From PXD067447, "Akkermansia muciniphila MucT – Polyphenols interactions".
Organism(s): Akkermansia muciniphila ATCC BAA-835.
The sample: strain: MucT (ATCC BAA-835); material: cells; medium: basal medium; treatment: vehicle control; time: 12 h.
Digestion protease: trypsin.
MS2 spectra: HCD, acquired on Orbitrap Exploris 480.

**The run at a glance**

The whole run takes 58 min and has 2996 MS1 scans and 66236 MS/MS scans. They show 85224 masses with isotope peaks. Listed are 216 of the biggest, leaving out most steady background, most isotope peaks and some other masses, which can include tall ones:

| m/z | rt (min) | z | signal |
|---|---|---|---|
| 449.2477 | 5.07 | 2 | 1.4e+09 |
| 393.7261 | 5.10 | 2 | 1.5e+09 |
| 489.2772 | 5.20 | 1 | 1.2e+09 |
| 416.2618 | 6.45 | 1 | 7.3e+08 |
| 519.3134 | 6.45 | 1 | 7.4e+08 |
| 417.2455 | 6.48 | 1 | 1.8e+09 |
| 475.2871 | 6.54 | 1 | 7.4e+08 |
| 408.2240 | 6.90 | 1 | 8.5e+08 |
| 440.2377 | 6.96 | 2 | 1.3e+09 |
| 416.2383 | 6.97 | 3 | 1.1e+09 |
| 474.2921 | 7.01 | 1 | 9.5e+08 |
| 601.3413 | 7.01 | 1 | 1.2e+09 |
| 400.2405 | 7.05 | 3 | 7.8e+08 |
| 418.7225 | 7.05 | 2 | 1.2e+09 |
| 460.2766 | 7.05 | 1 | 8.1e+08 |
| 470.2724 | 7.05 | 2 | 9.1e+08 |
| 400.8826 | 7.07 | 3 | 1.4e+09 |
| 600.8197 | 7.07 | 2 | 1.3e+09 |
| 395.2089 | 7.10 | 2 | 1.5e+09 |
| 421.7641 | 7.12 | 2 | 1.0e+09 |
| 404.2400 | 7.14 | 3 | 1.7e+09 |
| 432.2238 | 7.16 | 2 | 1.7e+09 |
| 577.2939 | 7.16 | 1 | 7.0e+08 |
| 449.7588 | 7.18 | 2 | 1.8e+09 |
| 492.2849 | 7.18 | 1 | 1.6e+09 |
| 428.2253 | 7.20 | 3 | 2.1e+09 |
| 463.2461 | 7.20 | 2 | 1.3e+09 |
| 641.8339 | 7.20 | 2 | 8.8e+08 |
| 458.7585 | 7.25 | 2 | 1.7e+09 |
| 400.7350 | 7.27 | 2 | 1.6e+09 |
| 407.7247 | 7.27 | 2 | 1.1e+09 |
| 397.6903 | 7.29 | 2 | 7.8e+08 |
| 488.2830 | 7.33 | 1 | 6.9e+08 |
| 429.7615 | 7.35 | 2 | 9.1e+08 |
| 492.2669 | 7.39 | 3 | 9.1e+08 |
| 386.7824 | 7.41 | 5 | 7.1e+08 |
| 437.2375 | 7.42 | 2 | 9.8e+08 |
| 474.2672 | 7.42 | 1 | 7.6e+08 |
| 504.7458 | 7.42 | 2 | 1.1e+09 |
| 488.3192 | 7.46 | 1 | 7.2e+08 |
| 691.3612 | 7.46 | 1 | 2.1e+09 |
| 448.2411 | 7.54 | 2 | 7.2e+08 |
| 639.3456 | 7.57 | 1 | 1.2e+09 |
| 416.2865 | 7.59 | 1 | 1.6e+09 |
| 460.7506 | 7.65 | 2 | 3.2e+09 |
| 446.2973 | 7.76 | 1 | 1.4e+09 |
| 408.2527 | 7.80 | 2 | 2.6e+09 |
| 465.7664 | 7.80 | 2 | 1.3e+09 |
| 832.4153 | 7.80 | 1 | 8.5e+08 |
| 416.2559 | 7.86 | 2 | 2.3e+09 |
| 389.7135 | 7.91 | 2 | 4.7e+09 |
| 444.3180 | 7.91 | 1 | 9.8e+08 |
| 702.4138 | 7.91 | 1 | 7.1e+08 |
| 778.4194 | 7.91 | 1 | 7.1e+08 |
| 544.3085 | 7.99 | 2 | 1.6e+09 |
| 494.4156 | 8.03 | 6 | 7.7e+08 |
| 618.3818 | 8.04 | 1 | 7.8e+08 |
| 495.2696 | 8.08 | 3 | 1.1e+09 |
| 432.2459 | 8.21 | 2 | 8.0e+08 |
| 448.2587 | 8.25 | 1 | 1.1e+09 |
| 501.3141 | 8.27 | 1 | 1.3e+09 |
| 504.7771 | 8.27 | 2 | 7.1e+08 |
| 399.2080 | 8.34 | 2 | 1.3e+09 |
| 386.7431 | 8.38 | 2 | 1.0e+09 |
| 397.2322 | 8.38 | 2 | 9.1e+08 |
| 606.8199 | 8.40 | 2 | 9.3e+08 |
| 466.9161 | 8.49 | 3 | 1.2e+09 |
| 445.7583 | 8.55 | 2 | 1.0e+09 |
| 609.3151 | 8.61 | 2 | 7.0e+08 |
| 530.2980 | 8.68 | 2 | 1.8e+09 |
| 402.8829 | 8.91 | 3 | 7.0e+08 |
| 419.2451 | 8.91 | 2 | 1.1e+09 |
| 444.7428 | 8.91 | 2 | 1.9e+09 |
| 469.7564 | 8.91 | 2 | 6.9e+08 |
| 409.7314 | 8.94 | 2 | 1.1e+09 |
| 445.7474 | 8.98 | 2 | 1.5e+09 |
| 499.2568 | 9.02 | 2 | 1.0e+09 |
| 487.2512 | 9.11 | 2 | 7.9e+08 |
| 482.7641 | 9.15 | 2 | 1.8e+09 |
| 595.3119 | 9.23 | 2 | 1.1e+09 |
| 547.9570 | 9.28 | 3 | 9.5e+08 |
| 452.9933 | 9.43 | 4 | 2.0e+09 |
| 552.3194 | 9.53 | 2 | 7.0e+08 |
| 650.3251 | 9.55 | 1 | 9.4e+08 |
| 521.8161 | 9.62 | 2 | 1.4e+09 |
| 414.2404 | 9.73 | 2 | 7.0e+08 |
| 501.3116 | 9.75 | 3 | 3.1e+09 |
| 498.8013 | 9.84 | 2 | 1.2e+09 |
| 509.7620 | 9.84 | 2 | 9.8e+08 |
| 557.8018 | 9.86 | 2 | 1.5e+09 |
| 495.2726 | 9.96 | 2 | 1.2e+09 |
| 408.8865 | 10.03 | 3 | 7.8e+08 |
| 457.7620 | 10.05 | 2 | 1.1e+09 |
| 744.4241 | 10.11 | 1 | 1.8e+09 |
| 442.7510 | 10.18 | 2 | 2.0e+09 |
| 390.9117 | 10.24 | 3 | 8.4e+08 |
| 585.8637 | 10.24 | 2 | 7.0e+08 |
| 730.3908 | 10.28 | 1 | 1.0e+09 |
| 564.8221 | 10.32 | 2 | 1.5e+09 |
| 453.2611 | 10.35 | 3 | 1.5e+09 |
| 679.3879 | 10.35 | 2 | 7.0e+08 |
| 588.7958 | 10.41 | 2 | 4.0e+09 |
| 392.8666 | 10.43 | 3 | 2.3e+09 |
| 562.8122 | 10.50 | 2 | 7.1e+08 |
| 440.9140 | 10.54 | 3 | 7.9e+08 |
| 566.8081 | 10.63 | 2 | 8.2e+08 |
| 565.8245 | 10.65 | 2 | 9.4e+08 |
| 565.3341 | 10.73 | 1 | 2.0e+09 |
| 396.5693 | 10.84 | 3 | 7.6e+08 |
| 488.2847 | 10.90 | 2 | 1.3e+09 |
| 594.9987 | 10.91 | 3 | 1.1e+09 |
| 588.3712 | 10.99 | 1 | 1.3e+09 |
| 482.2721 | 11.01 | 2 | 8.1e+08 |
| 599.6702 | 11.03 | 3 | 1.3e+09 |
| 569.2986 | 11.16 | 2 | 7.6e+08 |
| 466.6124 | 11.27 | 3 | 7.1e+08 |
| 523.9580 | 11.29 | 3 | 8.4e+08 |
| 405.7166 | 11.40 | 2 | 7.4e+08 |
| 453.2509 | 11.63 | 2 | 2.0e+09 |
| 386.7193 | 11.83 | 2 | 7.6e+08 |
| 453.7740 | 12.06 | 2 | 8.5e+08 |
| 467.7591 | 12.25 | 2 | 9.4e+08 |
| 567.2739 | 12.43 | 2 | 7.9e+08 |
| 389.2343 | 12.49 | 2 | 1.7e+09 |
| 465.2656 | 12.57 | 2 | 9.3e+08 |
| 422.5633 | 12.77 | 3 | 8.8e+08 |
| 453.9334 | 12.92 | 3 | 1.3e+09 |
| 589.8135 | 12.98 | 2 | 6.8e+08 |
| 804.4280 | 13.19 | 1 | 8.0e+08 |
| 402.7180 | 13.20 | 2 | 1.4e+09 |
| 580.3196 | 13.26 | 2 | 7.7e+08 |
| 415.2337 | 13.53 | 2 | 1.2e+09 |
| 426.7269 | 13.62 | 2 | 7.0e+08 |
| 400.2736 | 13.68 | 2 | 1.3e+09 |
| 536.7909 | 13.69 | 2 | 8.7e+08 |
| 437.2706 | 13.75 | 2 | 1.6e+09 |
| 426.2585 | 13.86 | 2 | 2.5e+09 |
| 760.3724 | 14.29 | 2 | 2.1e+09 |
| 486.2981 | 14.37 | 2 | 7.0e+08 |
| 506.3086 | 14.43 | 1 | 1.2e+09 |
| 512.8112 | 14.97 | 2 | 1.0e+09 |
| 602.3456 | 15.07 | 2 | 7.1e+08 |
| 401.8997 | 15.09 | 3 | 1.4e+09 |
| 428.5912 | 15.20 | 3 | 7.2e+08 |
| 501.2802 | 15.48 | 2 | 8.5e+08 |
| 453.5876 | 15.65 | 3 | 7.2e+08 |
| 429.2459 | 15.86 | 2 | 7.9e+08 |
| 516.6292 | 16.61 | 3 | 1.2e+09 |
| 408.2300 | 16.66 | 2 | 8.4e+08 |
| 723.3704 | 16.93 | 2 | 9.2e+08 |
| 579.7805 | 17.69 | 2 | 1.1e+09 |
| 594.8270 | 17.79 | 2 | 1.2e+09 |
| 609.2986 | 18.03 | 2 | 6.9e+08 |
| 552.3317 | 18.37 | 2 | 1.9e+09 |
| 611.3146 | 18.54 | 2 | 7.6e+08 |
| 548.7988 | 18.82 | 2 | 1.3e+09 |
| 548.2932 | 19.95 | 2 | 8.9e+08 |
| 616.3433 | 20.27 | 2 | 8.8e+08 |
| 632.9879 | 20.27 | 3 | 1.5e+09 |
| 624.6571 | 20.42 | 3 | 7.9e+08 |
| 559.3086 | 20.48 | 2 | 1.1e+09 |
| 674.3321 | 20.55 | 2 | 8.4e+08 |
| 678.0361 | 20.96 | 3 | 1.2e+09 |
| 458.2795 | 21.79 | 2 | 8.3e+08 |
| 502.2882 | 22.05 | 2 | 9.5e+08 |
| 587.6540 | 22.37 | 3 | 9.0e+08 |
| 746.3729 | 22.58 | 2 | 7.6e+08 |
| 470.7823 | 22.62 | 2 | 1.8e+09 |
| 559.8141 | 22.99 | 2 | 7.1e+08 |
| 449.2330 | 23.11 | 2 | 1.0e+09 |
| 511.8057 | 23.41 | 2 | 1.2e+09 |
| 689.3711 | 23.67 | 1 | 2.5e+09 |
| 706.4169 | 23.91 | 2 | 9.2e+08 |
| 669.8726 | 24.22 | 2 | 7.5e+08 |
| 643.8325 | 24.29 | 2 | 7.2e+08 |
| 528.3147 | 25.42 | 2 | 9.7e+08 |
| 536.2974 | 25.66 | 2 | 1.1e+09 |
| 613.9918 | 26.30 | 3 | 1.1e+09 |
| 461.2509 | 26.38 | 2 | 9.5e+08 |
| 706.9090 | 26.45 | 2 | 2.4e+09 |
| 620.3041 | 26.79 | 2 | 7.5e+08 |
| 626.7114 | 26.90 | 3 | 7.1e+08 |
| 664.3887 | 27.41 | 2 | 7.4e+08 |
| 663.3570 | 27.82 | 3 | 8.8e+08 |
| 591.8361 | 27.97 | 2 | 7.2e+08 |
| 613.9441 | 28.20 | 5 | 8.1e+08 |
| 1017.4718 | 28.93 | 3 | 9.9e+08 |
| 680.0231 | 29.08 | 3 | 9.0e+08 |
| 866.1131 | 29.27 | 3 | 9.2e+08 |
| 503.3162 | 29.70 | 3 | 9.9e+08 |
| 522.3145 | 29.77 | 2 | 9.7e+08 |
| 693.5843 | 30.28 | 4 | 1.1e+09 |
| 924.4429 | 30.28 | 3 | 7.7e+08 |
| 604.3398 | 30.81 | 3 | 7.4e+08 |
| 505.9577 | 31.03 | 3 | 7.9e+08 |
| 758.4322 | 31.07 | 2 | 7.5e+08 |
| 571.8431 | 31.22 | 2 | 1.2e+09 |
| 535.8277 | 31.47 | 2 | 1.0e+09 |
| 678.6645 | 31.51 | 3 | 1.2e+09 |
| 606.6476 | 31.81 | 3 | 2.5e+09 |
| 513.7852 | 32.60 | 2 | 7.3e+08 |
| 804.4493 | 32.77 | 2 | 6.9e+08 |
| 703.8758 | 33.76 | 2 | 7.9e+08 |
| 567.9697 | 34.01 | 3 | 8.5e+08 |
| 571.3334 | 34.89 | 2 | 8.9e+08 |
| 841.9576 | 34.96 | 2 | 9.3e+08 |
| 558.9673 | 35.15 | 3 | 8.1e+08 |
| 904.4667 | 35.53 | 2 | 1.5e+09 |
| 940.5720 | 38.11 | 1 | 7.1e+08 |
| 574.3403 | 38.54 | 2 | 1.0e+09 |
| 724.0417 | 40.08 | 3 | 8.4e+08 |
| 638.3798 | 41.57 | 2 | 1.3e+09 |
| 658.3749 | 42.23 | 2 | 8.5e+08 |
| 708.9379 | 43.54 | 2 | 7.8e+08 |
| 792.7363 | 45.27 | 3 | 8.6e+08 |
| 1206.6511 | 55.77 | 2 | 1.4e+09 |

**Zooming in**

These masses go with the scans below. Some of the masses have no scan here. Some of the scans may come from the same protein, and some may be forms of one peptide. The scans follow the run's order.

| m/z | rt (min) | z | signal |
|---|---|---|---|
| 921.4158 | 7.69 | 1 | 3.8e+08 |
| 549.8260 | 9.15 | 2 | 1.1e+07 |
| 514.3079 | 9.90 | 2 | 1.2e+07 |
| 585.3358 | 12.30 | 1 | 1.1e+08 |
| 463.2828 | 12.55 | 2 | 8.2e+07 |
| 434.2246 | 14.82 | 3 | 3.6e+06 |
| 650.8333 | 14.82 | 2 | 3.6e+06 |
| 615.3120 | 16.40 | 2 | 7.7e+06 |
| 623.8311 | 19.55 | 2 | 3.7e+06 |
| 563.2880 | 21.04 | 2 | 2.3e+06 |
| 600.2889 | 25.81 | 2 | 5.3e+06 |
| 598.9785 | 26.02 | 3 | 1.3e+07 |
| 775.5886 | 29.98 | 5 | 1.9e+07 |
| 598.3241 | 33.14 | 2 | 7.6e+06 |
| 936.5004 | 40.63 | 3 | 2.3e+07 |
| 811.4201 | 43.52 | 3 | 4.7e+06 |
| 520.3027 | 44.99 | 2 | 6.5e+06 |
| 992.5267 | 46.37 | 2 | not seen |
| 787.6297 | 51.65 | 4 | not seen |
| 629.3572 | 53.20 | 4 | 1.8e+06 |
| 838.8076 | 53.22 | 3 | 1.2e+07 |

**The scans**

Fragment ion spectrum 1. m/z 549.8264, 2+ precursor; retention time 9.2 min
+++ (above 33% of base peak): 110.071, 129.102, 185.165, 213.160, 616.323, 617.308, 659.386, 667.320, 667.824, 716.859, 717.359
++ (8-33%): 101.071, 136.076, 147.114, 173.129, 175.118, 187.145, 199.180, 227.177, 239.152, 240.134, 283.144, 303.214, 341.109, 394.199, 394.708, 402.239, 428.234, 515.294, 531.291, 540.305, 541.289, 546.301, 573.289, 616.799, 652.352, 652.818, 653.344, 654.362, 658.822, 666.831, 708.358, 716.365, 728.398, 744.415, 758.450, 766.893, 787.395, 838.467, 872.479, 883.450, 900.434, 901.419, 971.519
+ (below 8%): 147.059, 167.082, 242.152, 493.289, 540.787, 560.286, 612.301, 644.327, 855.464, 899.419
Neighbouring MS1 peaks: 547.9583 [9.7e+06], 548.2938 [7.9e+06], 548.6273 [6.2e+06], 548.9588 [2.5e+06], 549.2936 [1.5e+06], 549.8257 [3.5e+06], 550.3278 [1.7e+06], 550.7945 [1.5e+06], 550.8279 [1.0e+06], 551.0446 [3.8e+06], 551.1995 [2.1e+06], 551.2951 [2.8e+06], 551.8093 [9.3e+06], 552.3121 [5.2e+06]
Candidates:
1) IIQKPVAC[Propionamide]R (70%)
2) another sequence or form (30%)
Ions assigned: 175.118 y1, 616.323 y5, 744.415 y6, 872.479 y7, 493.289 y8++, 227.177 b2, 855.464 y7-NH3, 428.234 y7-NH3++, 199.180 a2, 101.071 Imm-Q

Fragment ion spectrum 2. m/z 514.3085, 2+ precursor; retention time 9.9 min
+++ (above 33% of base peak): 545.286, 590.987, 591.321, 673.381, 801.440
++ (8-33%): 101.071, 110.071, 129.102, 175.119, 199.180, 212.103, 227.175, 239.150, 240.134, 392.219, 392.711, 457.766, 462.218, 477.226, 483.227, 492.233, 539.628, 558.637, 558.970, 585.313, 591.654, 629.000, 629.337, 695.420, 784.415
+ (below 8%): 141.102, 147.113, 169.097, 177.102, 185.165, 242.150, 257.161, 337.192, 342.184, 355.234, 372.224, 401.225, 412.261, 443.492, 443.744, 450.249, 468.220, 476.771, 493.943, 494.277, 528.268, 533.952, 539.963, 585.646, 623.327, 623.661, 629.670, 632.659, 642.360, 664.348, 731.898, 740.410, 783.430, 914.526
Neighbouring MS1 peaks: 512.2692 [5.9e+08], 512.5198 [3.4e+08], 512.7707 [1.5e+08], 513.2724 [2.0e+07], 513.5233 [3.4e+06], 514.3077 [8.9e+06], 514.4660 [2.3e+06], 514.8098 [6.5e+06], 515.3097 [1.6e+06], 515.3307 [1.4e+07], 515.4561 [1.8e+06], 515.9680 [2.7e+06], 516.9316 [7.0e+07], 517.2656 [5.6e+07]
Candidates:
1) IIQKPVACR (99%)
Ions assigned: 175.119 y1, 545.286 y5, 673.381 y6, 337.192 y6++, 801.440 y7, 401.225 y7++, 914.526 y8, 457.766 y8++, 227.175 b2, 355.234 b3, 784.415 y7-NH3, 392.711 y7-NH3++, 199.180 a2, 101.071 Imm-Q

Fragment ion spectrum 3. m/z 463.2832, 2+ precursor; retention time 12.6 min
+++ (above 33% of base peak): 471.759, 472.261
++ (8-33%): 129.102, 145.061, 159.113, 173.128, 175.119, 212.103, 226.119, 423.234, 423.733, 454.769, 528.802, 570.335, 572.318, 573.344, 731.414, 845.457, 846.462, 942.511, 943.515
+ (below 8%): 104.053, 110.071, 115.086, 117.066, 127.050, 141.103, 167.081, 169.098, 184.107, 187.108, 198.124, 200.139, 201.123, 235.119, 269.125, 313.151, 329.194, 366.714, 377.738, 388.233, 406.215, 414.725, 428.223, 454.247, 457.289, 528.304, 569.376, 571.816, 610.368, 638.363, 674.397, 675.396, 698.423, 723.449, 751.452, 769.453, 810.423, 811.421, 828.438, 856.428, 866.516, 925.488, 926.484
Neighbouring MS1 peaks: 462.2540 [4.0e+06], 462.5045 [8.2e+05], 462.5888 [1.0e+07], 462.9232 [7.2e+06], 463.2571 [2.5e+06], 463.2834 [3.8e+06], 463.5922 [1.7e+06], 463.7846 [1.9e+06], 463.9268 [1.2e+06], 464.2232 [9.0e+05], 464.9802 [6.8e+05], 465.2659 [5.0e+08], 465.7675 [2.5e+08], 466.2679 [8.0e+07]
Candidates:
1) RAEAPLLR (90%)
Ions assigned: 175.119 y1, 569.376 y5, 698.423 y6, 769.453 y7, 428.223 b4, 638.363 b6, 751.452 b7, 329.194 a3, 610.368 a6, 723.449 a7, 454.769 p-NH3++
Another precursor seems to contribute: GSVSLPNGTGKNVR/3 at m/z 462.59, with 145.061 b2, 388.233 y3, 573.344 y5, 674.397 y6, 731.414 y7, 845.457 y8, 942.511 y9

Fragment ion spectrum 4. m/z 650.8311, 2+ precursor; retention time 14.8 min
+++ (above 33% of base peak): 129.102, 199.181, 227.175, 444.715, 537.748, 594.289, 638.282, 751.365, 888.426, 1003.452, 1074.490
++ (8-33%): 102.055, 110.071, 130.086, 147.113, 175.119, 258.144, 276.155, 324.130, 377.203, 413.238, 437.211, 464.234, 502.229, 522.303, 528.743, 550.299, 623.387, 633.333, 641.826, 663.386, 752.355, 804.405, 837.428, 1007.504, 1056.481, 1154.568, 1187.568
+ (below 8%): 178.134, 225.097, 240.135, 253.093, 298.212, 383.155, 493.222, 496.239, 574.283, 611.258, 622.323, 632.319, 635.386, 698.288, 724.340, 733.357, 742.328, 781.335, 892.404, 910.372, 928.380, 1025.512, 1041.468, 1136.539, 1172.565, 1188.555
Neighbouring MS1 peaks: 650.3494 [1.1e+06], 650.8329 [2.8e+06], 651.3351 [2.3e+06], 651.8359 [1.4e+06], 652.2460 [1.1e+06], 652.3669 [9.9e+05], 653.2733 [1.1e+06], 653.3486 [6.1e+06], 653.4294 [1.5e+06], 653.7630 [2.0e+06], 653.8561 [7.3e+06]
Candidates:
1) LLADHIC[Propionamide]STEK (90%)
Ions assigned: 147.113 y1, 276.155 y2, 377.203 y3, 464.234 y4, 638.282 y5, 751.365 y6, 888.426 y7, 444.715 y7++, 1003.452 y8, 502.229 y8++, 1074.490 y9, 537.748 y9++, 1187.568 y10, 594.289 y10++, 227.175 b2, 298.212 b3, 413.238 b4, 550.299 b5, 663.386 b6, 837.428 b7, 1025.512 b9, 129.102 y1-H2O, 130.086 y1-NH3, 258.144 y2-H2O, 733.357 y6-H2O, 493.222 y8-H2O++, 1056.481 y9-H2O, 528.743 y9-H2O++, 1007.504 b9-H2O, 1136.539 b10-H2O, 199.181 a2, 522.303 a5, 635.386 a6, 641.826 p-H2O++, 225.097 int DH-CO, 253.093 int DH, 324.130 int ADH, 437.211 int LADH, 102.055 Imm-E, 110.071 Imm-H

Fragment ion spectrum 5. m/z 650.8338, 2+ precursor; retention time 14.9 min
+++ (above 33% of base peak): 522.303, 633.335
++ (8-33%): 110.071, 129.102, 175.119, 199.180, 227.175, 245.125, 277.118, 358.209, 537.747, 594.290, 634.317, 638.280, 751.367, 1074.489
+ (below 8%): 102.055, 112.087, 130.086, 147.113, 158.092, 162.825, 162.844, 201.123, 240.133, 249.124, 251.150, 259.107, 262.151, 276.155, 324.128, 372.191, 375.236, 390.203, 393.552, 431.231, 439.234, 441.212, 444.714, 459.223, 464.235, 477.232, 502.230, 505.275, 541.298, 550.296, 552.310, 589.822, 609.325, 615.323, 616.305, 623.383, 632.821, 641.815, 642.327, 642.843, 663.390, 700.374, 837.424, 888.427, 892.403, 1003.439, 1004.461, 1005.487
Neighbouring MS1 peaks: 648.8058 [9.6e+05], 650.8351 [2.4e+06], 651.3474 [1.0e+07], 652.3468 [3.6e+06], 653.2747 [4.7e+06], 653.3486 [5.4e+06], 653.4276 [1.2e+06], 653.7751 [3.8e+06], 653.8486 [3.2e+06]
Same precursor as scan 4 and at about the same time. Recurring here: scan 4's y6, y7, y7++, y8, y8++, y9, y9++ and y10++.
Candidates:
1) LLADHIC[Propionamide]STEK (90%)
Ions assigned: 147.113 y1, 276.155 y2, 464.235 y4, 638.280 y5, 751.367 y6, 888.427 y7, 444.714 y7++, 1003.439 y8, 502.230 y8++, 1074.489 y9, 537.747 y9++, 594.290 y10++, 227.175 b2, 550.296 b5, 663.390 b6, 837.424 b7, 129.102 y1-H2O, 130.086 y1-NH3, 199.180 a2, 522.303 a5, 641.815 p-H2O++, 642.327 p-NH3++, 324.128 int ADH, 102.055 Imm-E, 110.071 Imm-H

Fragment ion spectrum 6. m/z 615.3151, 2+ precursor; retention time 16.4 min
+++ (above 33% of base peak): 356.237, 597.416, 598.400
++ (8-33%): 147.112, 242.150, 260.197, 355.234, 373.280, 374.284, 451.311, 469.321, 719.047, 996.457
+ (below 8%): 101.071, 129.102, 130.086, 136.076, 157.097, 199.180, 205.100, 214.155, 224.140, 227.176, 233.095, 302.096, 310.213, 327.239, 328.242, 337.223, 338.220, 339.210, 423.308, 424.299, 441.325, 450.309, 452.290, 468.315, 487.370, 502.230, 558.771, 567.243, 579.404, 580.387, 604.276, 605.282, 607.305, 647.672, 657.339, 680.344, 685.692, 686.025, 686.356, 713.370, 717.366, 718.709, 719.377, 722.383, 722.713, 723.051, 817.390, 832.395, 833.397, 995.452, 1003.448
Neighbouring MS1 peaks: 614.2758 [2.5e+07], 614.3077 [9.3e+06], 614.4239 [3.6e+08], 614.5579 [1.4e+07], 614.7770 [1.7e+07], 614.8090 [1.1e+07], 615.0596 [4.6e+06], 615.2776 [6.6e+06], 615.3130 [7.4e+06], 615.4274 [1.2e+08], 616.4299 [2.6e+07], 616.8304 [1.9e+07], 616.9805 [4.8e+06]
Against scan 4, this peptide measures about 71.03 Da lighter. Shared peaks include scan 4's b2 and y1. Moved by the same mass, divided by the ion's charge: scan 4's y5 to 567.243, y7 to 817.390, y9 to 1003.448, y9++ to 502.230, y10++ to 558.771.
Candidates:
1) LLADHICSTEK (90%)
Ions assigned: 147.112 y1, 567.243 y5, 817.390 y7, 1003.448 y9, 502.230 y9++, 558.771 y10++, 227.176 b2, 129.102 y1-H2O, 130.086 y1-NH3, 199.180 a2
Another precursor seems to contribute: TMYDISNNNR/2 at m/z 614.28, with 233.095 b2, 604.276 y5, 717.366 y6, 832.395 y7, 995.452 y8

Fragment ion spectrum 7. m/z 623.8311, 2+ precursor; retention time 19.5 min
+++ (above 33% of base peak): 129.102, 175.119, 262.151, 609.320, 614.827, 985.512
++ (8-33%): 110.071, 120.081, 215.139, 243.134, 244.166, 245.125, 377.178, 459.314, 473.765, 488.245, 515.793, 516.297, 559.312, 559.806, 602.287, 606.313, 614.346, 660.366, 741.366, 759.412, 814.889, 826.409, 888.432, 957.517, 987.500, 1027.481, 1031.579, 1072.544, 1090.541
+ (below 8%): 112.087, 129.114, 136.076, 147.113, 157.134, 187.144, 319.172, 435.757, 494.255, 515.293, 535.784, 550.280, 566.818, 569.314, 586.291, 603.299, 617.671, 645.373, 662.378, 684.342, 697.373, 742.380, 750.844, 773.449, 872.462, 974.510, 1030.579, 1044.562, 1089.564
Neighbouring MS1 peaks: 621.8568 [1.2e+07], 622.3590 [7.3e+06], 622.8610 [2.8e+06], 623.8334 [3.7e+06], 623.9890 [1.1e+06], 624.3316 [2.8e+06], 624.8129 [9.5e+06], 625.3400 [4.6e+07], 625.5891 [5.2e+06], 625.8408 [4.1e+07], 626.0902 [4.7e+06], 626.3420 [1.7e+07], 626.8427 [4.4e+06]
Candidates:
1) ELVFRNPESR (99%)
Ions assigned: 175.119 y1, 262.151 y2, 488.245 y4, 602.287 y5, 559.312 y9++, 243.134 b2, 645.373 b5, 759.412 b6, 985.512 b8, 1072.544 b9, 245.125 y2-NH3, 741.366 y6-NH3, 888.432 y7-NH3, 987.500 y8-NH3, 494.255 y8-NH3++, 742.380 b6-NH3, 215.139 a2, 957.517 a8, 614.827 p-H2O++, 112.087 Imm-R-NH3, 120.081 Imm-F, 129.114 Imm-R

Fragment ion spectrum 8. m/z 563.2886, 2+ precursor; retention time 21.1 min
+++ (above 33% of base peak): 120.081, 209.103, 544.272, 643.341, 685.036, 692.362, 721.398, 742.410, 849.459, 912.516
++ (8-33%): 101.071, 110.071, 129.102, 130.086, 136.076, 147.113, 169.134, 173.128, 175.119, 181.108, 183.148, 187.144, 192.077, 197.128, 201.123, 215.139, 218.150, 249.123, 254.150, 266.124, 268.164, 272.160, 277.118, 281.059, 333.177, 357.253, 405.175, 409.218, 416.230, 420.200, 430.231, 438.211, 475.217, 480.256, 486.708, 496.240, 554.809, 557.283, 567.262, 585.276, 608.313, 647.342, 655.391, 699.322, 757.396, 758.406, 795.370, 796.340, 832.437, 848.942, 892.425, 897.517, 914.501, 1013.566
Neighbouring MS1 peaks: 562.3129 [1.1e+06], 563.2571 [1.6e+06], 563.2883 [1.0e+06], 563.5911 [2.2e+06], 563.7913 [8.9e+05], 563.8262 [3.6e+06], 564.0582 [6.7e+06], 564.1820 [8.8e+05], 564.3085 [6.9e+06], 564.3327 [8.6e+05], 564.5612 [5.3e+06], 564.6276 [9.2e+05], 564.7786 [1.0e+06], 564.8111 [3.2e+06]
Candidates:
1) FEQLQAAYR (99%)
Ions assigned: 175.119 y1, 409.218 y3, 480.256 y4, 608.313 y5, 721.398 y6, 849.459 y7, 277.118 b2, 405.175 b3, 832.437 y7-NH3, 249.123 a2, 101.071 Imm-Q, 120.081 Imm-F, 136.076 Imm-Y

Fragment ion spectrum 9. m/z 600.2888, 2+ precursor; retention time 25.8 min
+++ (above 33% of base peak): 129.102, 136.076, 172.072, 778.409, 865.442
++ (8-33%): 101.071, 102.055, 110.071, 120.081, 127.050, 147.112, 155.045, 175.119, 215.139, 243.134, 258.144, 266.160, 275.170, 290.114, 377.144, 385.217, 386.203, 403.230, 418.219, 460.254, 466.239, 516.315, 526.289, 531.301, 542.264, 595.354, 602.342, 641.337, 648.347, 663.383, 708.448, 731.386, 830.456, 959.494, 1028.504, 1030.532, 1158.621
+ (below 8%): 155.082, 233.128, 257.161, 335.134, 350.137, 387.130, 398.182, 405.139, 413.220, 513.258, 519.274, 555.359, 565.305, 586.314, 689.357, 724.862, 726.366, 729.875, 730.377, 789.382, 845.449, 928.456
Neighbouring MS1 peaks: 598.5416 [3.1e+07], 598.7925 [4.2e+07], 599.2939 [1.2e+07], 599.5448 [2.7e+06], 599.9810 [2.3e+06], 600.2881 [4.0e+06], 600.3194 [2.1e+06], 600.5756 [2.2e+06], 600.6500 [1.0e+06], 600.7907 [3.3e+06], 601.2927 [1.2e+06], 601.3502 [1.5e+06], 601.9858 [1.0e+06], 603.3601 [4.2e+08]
Candidates:
1) GNYSDFLQQK (99%)
Ions assigned: 147.112 y1, 275.170 y2, 403.230 y3, 516.315 y4, 663.383 y5, 778.409 y6, 865.442 y7, 1028.504 y8, 172.072 b2, 335.134 b3, 129.102 y1-H2O, 257.161 y2-H2O, 258.144 y2-NH3, 385.217 y3-H2O, 386.203 y3-NH3, 155.045 b2-NH3, 405.139 b4-NH3, 350.137 int SDF, 101.071 Imm-Q, 120.081 Imm-F, 136.076 Imm-Y

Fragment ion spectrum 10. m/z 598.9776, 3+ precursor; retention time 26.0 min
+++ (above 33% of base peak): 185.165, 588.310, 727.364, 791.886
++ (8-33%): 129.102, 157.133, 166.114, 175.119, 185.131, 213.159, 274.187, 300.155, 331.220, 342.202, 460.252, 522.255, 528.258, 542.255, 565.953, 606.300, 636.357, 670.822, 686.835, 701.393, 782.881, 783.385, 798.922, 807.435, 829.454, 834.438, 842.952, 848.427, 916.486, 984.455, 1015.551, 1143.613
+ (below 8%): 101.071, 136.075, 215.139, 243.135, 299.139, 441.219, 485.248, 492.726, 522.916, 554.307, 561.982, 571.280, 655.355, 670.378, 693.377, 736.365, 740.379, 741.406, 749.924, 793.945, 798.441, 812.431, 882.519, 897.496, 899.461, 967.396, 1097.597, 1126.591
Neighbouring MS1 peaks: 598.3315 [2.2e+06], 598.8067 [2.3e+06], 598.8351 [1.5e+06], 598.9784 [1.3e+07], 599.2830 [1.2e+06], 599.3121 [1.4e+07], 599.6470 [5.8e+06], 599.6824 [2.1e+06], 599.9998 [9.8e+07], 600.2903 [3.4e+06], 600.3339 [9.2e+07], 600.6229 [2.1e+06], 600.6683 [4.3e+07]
Candidates:
1) VIELEKVCQSYGDRR (99%)
Ions assigned: 175.119 y1, 331.220 y2, 166.114 y2++, 441.219 y7++, 542.255 y9++, 606.300 y10++, 670.822 y11++, 727.364 y12++, 485.248 y12+++, 791.886 y13++, 528.258 y13+++, 848.427 y14++, 565.953 y14+++, 213.159 b2, 342.202 b3, 243.135 y4-H2O++, 967.396 y8-NH3, 782.881 y13-H2O++, 185.165 a2, 101.071 Imm-Q, 136.075 Imm-Y, 783.385 y13-H2O++ M+1

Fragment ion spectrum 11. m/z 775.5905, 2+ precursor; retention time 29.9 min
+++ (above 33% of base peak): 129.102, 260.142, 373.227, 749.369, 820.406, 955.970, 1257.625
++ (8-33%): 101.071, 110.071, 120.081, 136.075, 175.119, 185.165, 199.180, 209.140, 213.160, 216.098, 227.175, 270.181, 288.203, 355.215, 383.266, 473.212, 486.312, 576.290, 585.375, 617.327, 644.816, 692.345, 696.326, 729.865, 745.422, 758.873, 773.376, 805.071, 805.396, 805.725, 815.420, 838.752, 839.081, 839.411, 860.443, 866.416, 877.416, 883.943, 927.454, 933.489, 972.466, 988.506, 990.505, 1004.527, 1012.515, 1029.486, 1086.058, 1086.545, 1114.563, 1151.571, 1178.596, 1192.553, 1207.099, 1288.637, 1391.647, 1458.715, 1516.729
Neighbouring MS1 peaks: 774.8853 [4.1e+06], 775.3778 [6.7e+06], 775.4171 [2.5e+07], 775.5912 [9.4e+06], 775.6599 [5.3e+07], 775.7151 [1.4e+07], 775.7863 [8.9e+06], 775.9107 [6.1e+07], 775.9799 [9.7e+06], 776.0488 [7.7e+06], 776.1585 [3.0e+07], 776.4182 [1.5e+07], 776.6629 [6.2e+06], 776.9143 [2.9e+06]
Candidates: no peptide assigned
Part of the spectrum fits: IDREEESLGYQAIAGGFQGQR/3 at m/z 775.38, with 175.119 y1, 692.345 y6, 749.369 y7, 820.406 y8, 933.489 y9, 972.466 b8, 1004.527 y10, 1029.486 b9, 1192.553 b10, 1391.647 b12

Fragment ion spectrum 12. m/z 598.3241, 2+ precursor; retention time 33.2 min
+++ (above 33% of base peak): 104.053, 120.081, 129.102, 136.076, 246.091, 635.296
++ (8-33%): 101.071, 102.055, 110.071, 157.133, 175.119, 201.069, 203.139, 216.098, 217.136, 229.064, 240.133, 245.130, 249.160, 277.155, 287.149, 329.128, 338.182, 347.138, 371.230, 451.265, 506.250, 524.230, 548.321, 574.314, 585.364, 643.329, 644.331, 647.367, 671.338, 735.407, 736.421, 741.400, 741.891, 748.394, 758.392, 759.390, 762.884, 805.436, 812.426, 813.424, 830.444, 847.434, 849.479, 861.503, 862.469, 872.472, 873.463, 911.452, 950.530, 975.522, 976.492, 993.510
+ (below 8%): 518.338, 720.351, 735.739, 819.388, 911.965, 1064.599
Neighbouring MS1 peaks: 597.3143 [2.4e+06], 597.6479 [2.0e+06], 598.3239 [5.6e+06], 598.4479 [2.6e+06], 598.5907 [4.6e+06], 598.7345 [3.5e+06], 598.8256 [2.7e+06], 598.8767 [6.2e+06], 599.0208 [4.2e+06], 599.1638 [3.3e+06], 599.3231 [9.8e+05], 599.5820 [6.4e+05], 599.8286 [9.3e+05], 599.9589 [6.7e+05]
Candidates:
1) MNTLEKLYLA (99%)
Ions assigned: 203.139 y2, 736.421 y6, 1064.599 y9, 246.091 b2, 347.138 b3, 830.444 b7, 993.510 b8, 229.064 b2-NH3, 329.128 b3-H2O, 812.426 b7-H2O, 813.424 b7-NH3, 371.230 int LEK, 518.338 int KLYL, 102.055 Imm-E, 104.053 Imm-M, 136.076 Imm-Y

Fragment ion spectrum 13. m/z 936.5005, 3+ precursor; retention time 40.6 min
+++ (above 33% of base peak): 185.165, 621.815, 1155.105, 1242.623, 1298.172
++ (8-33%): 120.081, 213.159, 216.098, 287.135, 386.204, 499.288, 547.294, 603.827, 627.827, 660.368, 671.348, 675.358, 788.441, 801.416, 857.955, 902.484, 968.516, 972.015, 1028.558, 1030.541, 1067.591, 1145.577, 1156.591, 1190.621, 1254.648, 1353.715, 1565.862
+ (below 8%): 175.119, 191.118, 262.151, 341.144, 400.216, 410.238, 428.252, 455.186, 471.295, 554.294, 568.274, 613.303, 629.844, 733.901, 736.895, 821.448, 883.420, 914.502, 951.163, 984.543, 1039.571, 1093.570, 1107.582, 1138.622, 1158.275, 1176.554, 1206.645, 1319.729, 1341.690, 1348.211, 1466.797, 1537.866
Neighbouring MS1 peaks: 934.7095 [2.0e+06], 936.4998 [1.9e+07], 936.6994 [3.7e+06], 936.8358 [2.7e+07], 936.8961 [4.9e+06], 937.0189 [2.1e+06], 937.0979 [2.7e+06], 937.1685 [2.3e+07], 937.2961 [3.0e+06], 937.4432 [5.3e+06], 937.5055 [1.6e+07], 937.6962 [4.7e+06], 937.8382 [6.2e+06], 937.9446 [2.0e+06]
Candidates:
1) IVSQAPEDRPILFVPDQNLGAWVSR (99%)
Ions assigned: 175.119 y1, 262.151 y2, 547.294 y4, 675.358 y6, 788.441 y7, 902.484 y8, 1030.541 y9, 1145.577 y10, 1242.623 y11, 621.815 y11++, 1341.690 y12, 671.348 y12++, 984.543 y17++, 1155.105 y20++, 1190.621 y21++, 1254.648 y22++, 1298.172 y23++, 213.159 b2, 428.252 b4, 499.288 b5, 1093.570 b10, 1206.645 b11, 603.827 b11++, 1319.729 b12, 660.368 b12++, 1466.797 b13, 733.901 b13++, 1565.862 b14, 613.303 y11-NH3++, 410.238 b4-H2O, 185.165 a2, 471.295 a5, 1537.866 a14, 216.098 int SQ, 287.135 int SQA, 341.144 int PDQ, 386.204 int VSQA, 455.186 int PDQN, 568.274 int PDQNL, 120.081 Imm-F

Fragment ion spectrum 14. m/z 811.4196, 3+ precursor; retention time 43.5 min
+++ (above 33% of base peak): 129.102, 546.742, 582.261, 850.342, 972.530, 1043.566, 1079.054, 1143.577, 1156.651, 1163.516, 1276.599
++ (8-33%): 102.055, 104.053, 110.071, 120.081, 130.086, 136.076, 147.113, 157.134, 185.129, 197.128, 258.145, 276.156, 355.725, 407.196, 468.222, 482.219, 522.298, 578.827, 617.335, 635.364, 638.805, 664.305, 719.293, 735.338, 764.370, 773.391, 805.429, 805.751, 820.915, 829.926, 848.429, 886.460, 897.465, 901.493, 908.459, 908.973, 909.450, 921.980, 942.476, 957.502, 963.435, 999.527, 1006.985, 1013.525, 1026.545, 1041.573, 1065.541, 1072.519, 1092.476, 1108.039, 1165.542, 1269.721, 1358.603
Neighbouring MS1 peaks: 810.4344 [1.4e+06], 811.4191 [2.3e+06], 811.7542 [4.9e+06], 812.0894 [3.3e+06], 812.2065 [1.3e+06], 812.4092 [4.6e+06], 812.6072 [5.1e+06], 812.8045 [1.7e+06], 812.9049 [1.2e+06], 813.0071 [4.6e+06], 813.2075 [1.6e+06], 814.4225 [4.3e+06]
Candidates:
1) NGFREDMIEAILAAQRPIMEK (99%)
Ions assigned: 147.113 y1, 276.156 y2, 407.196 y3, 617.335 y5, 901.493 y7, 972.530 y8, 1043.566 y9, 1156.651 y10, 578.827 y10++, 1269.721 y11, 635.364 y11++, 850.342 b7, 963.435 b8, 482.219 b8++, 1092.476 b9, 546.742 b9++, 1163.516 b10, 582.261 b10++, 1276.599 b11, 638.805 b11++, 908.459 b16++, 1013.525 b18++, 1079.054 b19++, 1143.577 b20++, 129.102 y1-H2O, 130.086 y1-NH3, 258.145 y2-H2O, 1026.545 y9-NH3, 805.751 p-NH3+++, 157.134 int AI-CO, 185.129 int AI, 102.055 Imm-E, 104.053 Imm-M, 120.081 Imm-F

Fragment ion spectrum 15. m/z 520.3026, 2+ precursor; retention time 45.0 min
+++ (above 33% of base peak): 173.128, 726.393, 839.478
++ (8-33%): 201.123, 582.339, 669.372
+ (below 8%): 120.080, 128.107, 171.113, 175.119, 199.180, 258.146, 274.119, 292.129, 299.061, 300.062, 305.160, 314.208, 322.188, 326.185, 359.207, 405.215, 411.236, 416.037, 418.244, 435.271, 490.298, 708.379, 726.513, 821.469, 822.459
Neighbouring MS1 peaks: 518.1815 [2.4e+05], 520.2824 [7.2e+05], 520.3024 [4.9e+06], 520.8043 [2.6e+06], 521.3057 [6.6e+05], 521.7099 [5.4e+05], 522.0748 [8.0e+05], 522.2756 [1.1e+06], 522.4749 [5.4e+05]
Candidates:
1) SILGSFLFR (99%)
Ions assigned: 175.119 y1, 322.188 y2, 435.271 y3, 582.339 y4, 669.372 y5, 726.393 y6, 839.478 y7, 201.123 b2, 314.208 b3, 305.160 y2-NH3, 418.244 y3-NH3, 326.185 y5-H2O++, 708.379 y6-H2O, 821.469 y7-H2O, 411.236 y7-H2O++, 173.128 a2, 171.113 int LG, 258.146 int LGS, 274.119 int GSF-H2O, 292.129 int GSF, 405.215 int LGSF, 120.080 Imm-F

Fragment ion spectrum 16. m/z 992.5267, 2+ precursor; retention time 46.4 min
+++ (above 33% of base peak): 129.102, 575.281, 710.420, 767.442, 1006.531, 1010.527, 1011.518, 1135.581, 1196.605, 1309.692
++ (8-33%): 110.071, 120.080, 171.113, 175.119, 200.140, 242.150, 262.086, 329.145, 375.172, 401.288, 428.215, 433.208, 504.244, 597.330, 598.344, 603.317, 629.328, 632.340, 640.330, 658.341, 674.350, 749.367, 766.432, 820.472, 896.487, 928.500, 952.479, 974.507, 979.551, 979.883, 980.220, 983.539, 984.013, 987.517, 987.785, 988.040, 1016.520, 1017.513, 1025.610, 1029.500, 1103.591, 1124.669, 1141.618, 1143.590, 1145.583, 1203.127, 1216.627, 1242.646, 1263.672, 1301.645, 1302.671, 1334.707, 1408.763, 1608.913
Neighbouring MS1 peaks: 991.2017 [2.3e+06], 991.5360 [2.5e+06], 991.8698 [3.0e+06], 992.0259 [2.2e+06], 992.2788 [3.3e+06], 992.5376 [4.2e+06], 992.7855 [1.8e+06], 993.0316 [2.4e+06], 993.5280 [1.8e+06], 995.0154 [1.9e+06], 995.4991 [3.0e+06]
Candidates:
1) VAAADFVIWNEGPPDLLR at M+1 (99%)
Ions assigned: 175.119 y1, 401.288 y3, 710.420 y6, 767.442 y7, 896.487 y8, 1010.527 y9, 1196.605 y10, 1309.692 y11, 1408.763 y12, 171.113 b2, 242.150 b3, 428.215 b5, 575.281 b6, 674.350 b7, 329.145 int AAAD, 433.208 int ADFV, 120.080 Imm-F

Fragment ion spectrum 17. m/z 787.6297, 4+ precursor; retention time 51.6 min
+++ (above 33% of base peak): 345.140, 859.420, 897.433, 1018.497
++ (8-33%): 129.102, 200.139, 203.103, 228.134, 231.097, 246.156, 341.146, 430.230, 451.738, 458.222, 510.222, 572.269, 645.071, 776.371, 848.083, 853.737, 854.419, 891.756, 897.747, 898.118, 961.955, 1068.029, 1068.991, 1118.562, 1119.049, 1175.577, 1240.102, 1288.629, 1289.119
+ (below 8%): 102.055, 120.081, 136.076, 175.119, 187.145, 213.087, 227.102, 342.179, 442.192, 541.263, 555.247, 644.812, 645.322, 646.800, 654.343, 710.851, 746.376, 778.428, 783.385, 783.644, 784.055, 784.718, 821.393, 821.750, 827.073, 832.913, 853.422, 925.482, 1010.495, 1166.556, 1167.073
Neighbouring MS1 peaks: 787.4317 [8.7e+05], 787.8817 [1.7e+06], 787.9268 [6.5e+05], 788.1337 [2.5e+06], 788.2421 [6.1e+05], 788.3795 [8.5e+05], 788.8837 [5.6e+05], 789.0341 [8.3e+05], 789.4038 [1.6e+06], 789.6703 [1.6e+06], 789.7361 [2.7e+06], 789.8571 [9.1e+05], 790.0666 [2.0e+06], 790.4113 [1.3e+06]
Candidates:
1) TENLNPENTVLEEIMKCSAEIREEEAR (99%)
Ions assigned: 175.119 y1, 246.156 y2, 451.738 y7++, 646.800 y11++, 710.851 y12++, 776.371 y13++, 832.913 y14++, 897.433 y15++, 961.955 y16++, 1018.497 y17++, 1068.029 y18++, 1118.562 y19++, 1175.577 y20++, 784.055 y20+++, 1240.102 y21++, 827.073 y21+++, 1288.629 y22++, 859.420 y22+++, 231.097 b2, 345.140 b3, 458.222 b4, 572.269 b5, 1166.556 y20-H2O++, 1167.073 y20-NH3++, 213.087 b2-H2O, 555.247 b5-NH3, 203.103 a2, 430.230 a4, 783.385 p-NH3++++, 200.139 int NL-CO, 227.102 int PE, 228.134 int NL, 341.146 int NPE, 342.179 int NLN, 442.192 int PENT, 541.263 int PENTV, 102.055 Imm-E

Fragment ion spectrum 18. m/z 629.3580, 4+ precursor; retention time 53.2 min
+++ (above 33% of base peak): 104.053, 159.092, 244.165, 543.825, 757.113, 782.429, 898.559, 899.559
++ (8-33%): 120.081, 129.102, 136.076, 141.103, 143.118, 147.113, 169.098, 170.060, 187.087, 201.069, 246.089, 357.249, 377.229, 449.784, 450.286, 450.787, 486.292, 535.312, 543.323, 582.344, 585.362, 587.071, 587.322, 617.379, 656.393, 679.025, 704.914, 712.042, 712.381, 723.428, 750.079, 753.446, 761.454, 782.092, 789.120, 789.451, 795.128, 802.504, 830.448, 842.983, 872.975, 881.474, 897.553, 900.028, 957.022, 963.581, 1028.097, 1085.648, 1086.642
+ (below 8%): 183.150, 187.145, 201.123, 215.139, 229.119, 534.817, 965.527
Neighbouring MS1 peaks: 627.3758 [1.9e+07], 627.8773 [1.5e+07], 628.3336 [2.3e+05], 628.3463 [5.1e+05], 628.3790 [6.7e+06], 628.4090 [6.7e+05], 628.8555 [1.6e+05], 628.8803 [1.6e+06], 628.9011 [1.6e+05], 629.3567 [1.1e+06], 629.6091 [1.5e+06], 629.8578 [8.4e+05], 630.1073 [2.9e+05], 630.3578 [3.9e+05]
Candidates:
1) MNTLEKLYLALRDLSPAVELPK (99%)
Ions assigned: 147.113 y1, 244.165 y2, 357.249 y3, 486.292 y4, 585.362 y5, 656.393 y6, 753.446 y7, 377.229 y7++, 704.914 y13++, 761.454 y14++, 842.983 y15++, 963.581 y17++, 1028.097 y18++, 723.428 y19+++, 757.113 y20+++, 795.128 y21+++, 246.089 b2, 830.448 b7, 881.474 b15++, 965.527 b17++, 129.102 y1-H2O, 872.975 b15-NH3++, 957.022 b17-NH3++, 104.053 Imm-M, 136.076 Imm-Y

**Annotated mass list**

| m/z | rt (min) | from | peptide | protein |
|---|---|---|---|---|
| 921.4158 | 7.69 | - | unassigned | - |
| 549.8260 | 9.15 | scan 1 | IIQKPVAC[Propionamide]R (uncertain) | ABC transporter related (B2UQT9), if the peptide is right |
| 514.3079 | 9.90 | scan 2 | IIQKPVACR | ABC transporter related (B2UQT9) |
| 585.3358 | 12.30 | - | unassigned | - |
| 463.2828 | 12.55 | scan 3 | RAEAPLLR | Quinolinate synthase (B2UPT0) |
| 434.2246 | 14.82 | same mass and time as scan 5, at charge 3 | LLADHIC[Propionamide]STEK | Quinolinate synthase (B2UPT0) |
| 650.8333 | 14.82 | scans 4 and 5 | LLADHIC[Propionamide]STEK | Quinolinate synthase (B2UPT0) |
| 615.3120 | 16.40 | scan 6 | LLADHICSTEK | Quinolinate synthase (B2UPT0) |
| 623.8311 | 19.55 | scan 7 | ELVFRNPESR | rho |
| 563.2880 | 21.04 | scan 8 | FEQLQAAYR | ABC transporter related (B2UQT9) |
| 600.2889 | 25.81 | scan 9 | GNYSDFLQQK | ABC transporter related (B2UQT9) |
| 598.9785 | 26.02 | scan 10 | VIELEKVCQSYGDRR | ABC transporter related (B2UQT9) |
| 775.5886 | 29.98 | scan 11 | unassigned | - |
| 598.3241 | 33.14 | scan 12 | MNTLEKLYLA | Quinolinate synthase (B2UPT0) |
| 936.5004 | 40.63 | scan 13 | IVSQAPEDRPILFVPDQNLGAWVSR | Quinolinate synthase (B2UPT0) |
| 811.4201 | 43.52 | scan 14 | NGFREDMIEAILAAQRPIMEK | rho |
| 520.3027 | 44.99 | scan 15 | SILGSFLFR | ABC transporter related (B2UQT9) |
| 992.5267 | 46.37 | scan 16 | VAAADFVIWNEGPPDLLR at M+1 | rho |
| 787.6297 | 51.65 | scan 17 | TENLNPENTVLEEIMKCSAEIREEEAR | ABC transporter related (B2UQT9) |
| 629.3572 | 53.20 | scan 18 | MNTLEKLYLALRDLSPAVELPK | Quinolinate synthase (B2UPT0) |
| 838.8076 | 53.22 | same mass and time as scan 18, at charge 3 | MNTLEKLYLALRDLSPAVELPK | Quinolinate synthase (B2UPT0) |

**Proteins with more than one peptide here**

- Scans 2, 8, 9, 10, 15 and 17: 6 peptides of ABC transporter related (Amuc_0996, B2UQT9). These scans cover residues 232-241, 245-253, 291-299, 316-330 and 389-424 of its 536 residues. Scan 1 may belong here too.
- Scans 3, 4, 5, 6, 12, 13 and 18: 5 peptides of Quinolinate synthase (Amuc_2150, B2UPT0). These scans cover residues 137-161, 209-219, 271-292 and 297-304 of its 311 residues.
- Scans 7, 14 and 16: 3 peptides of Multifunctional fusion protein (rho, A0AAP8T940). These scans cover residues 73-82 and 150-188 of its 673 residues.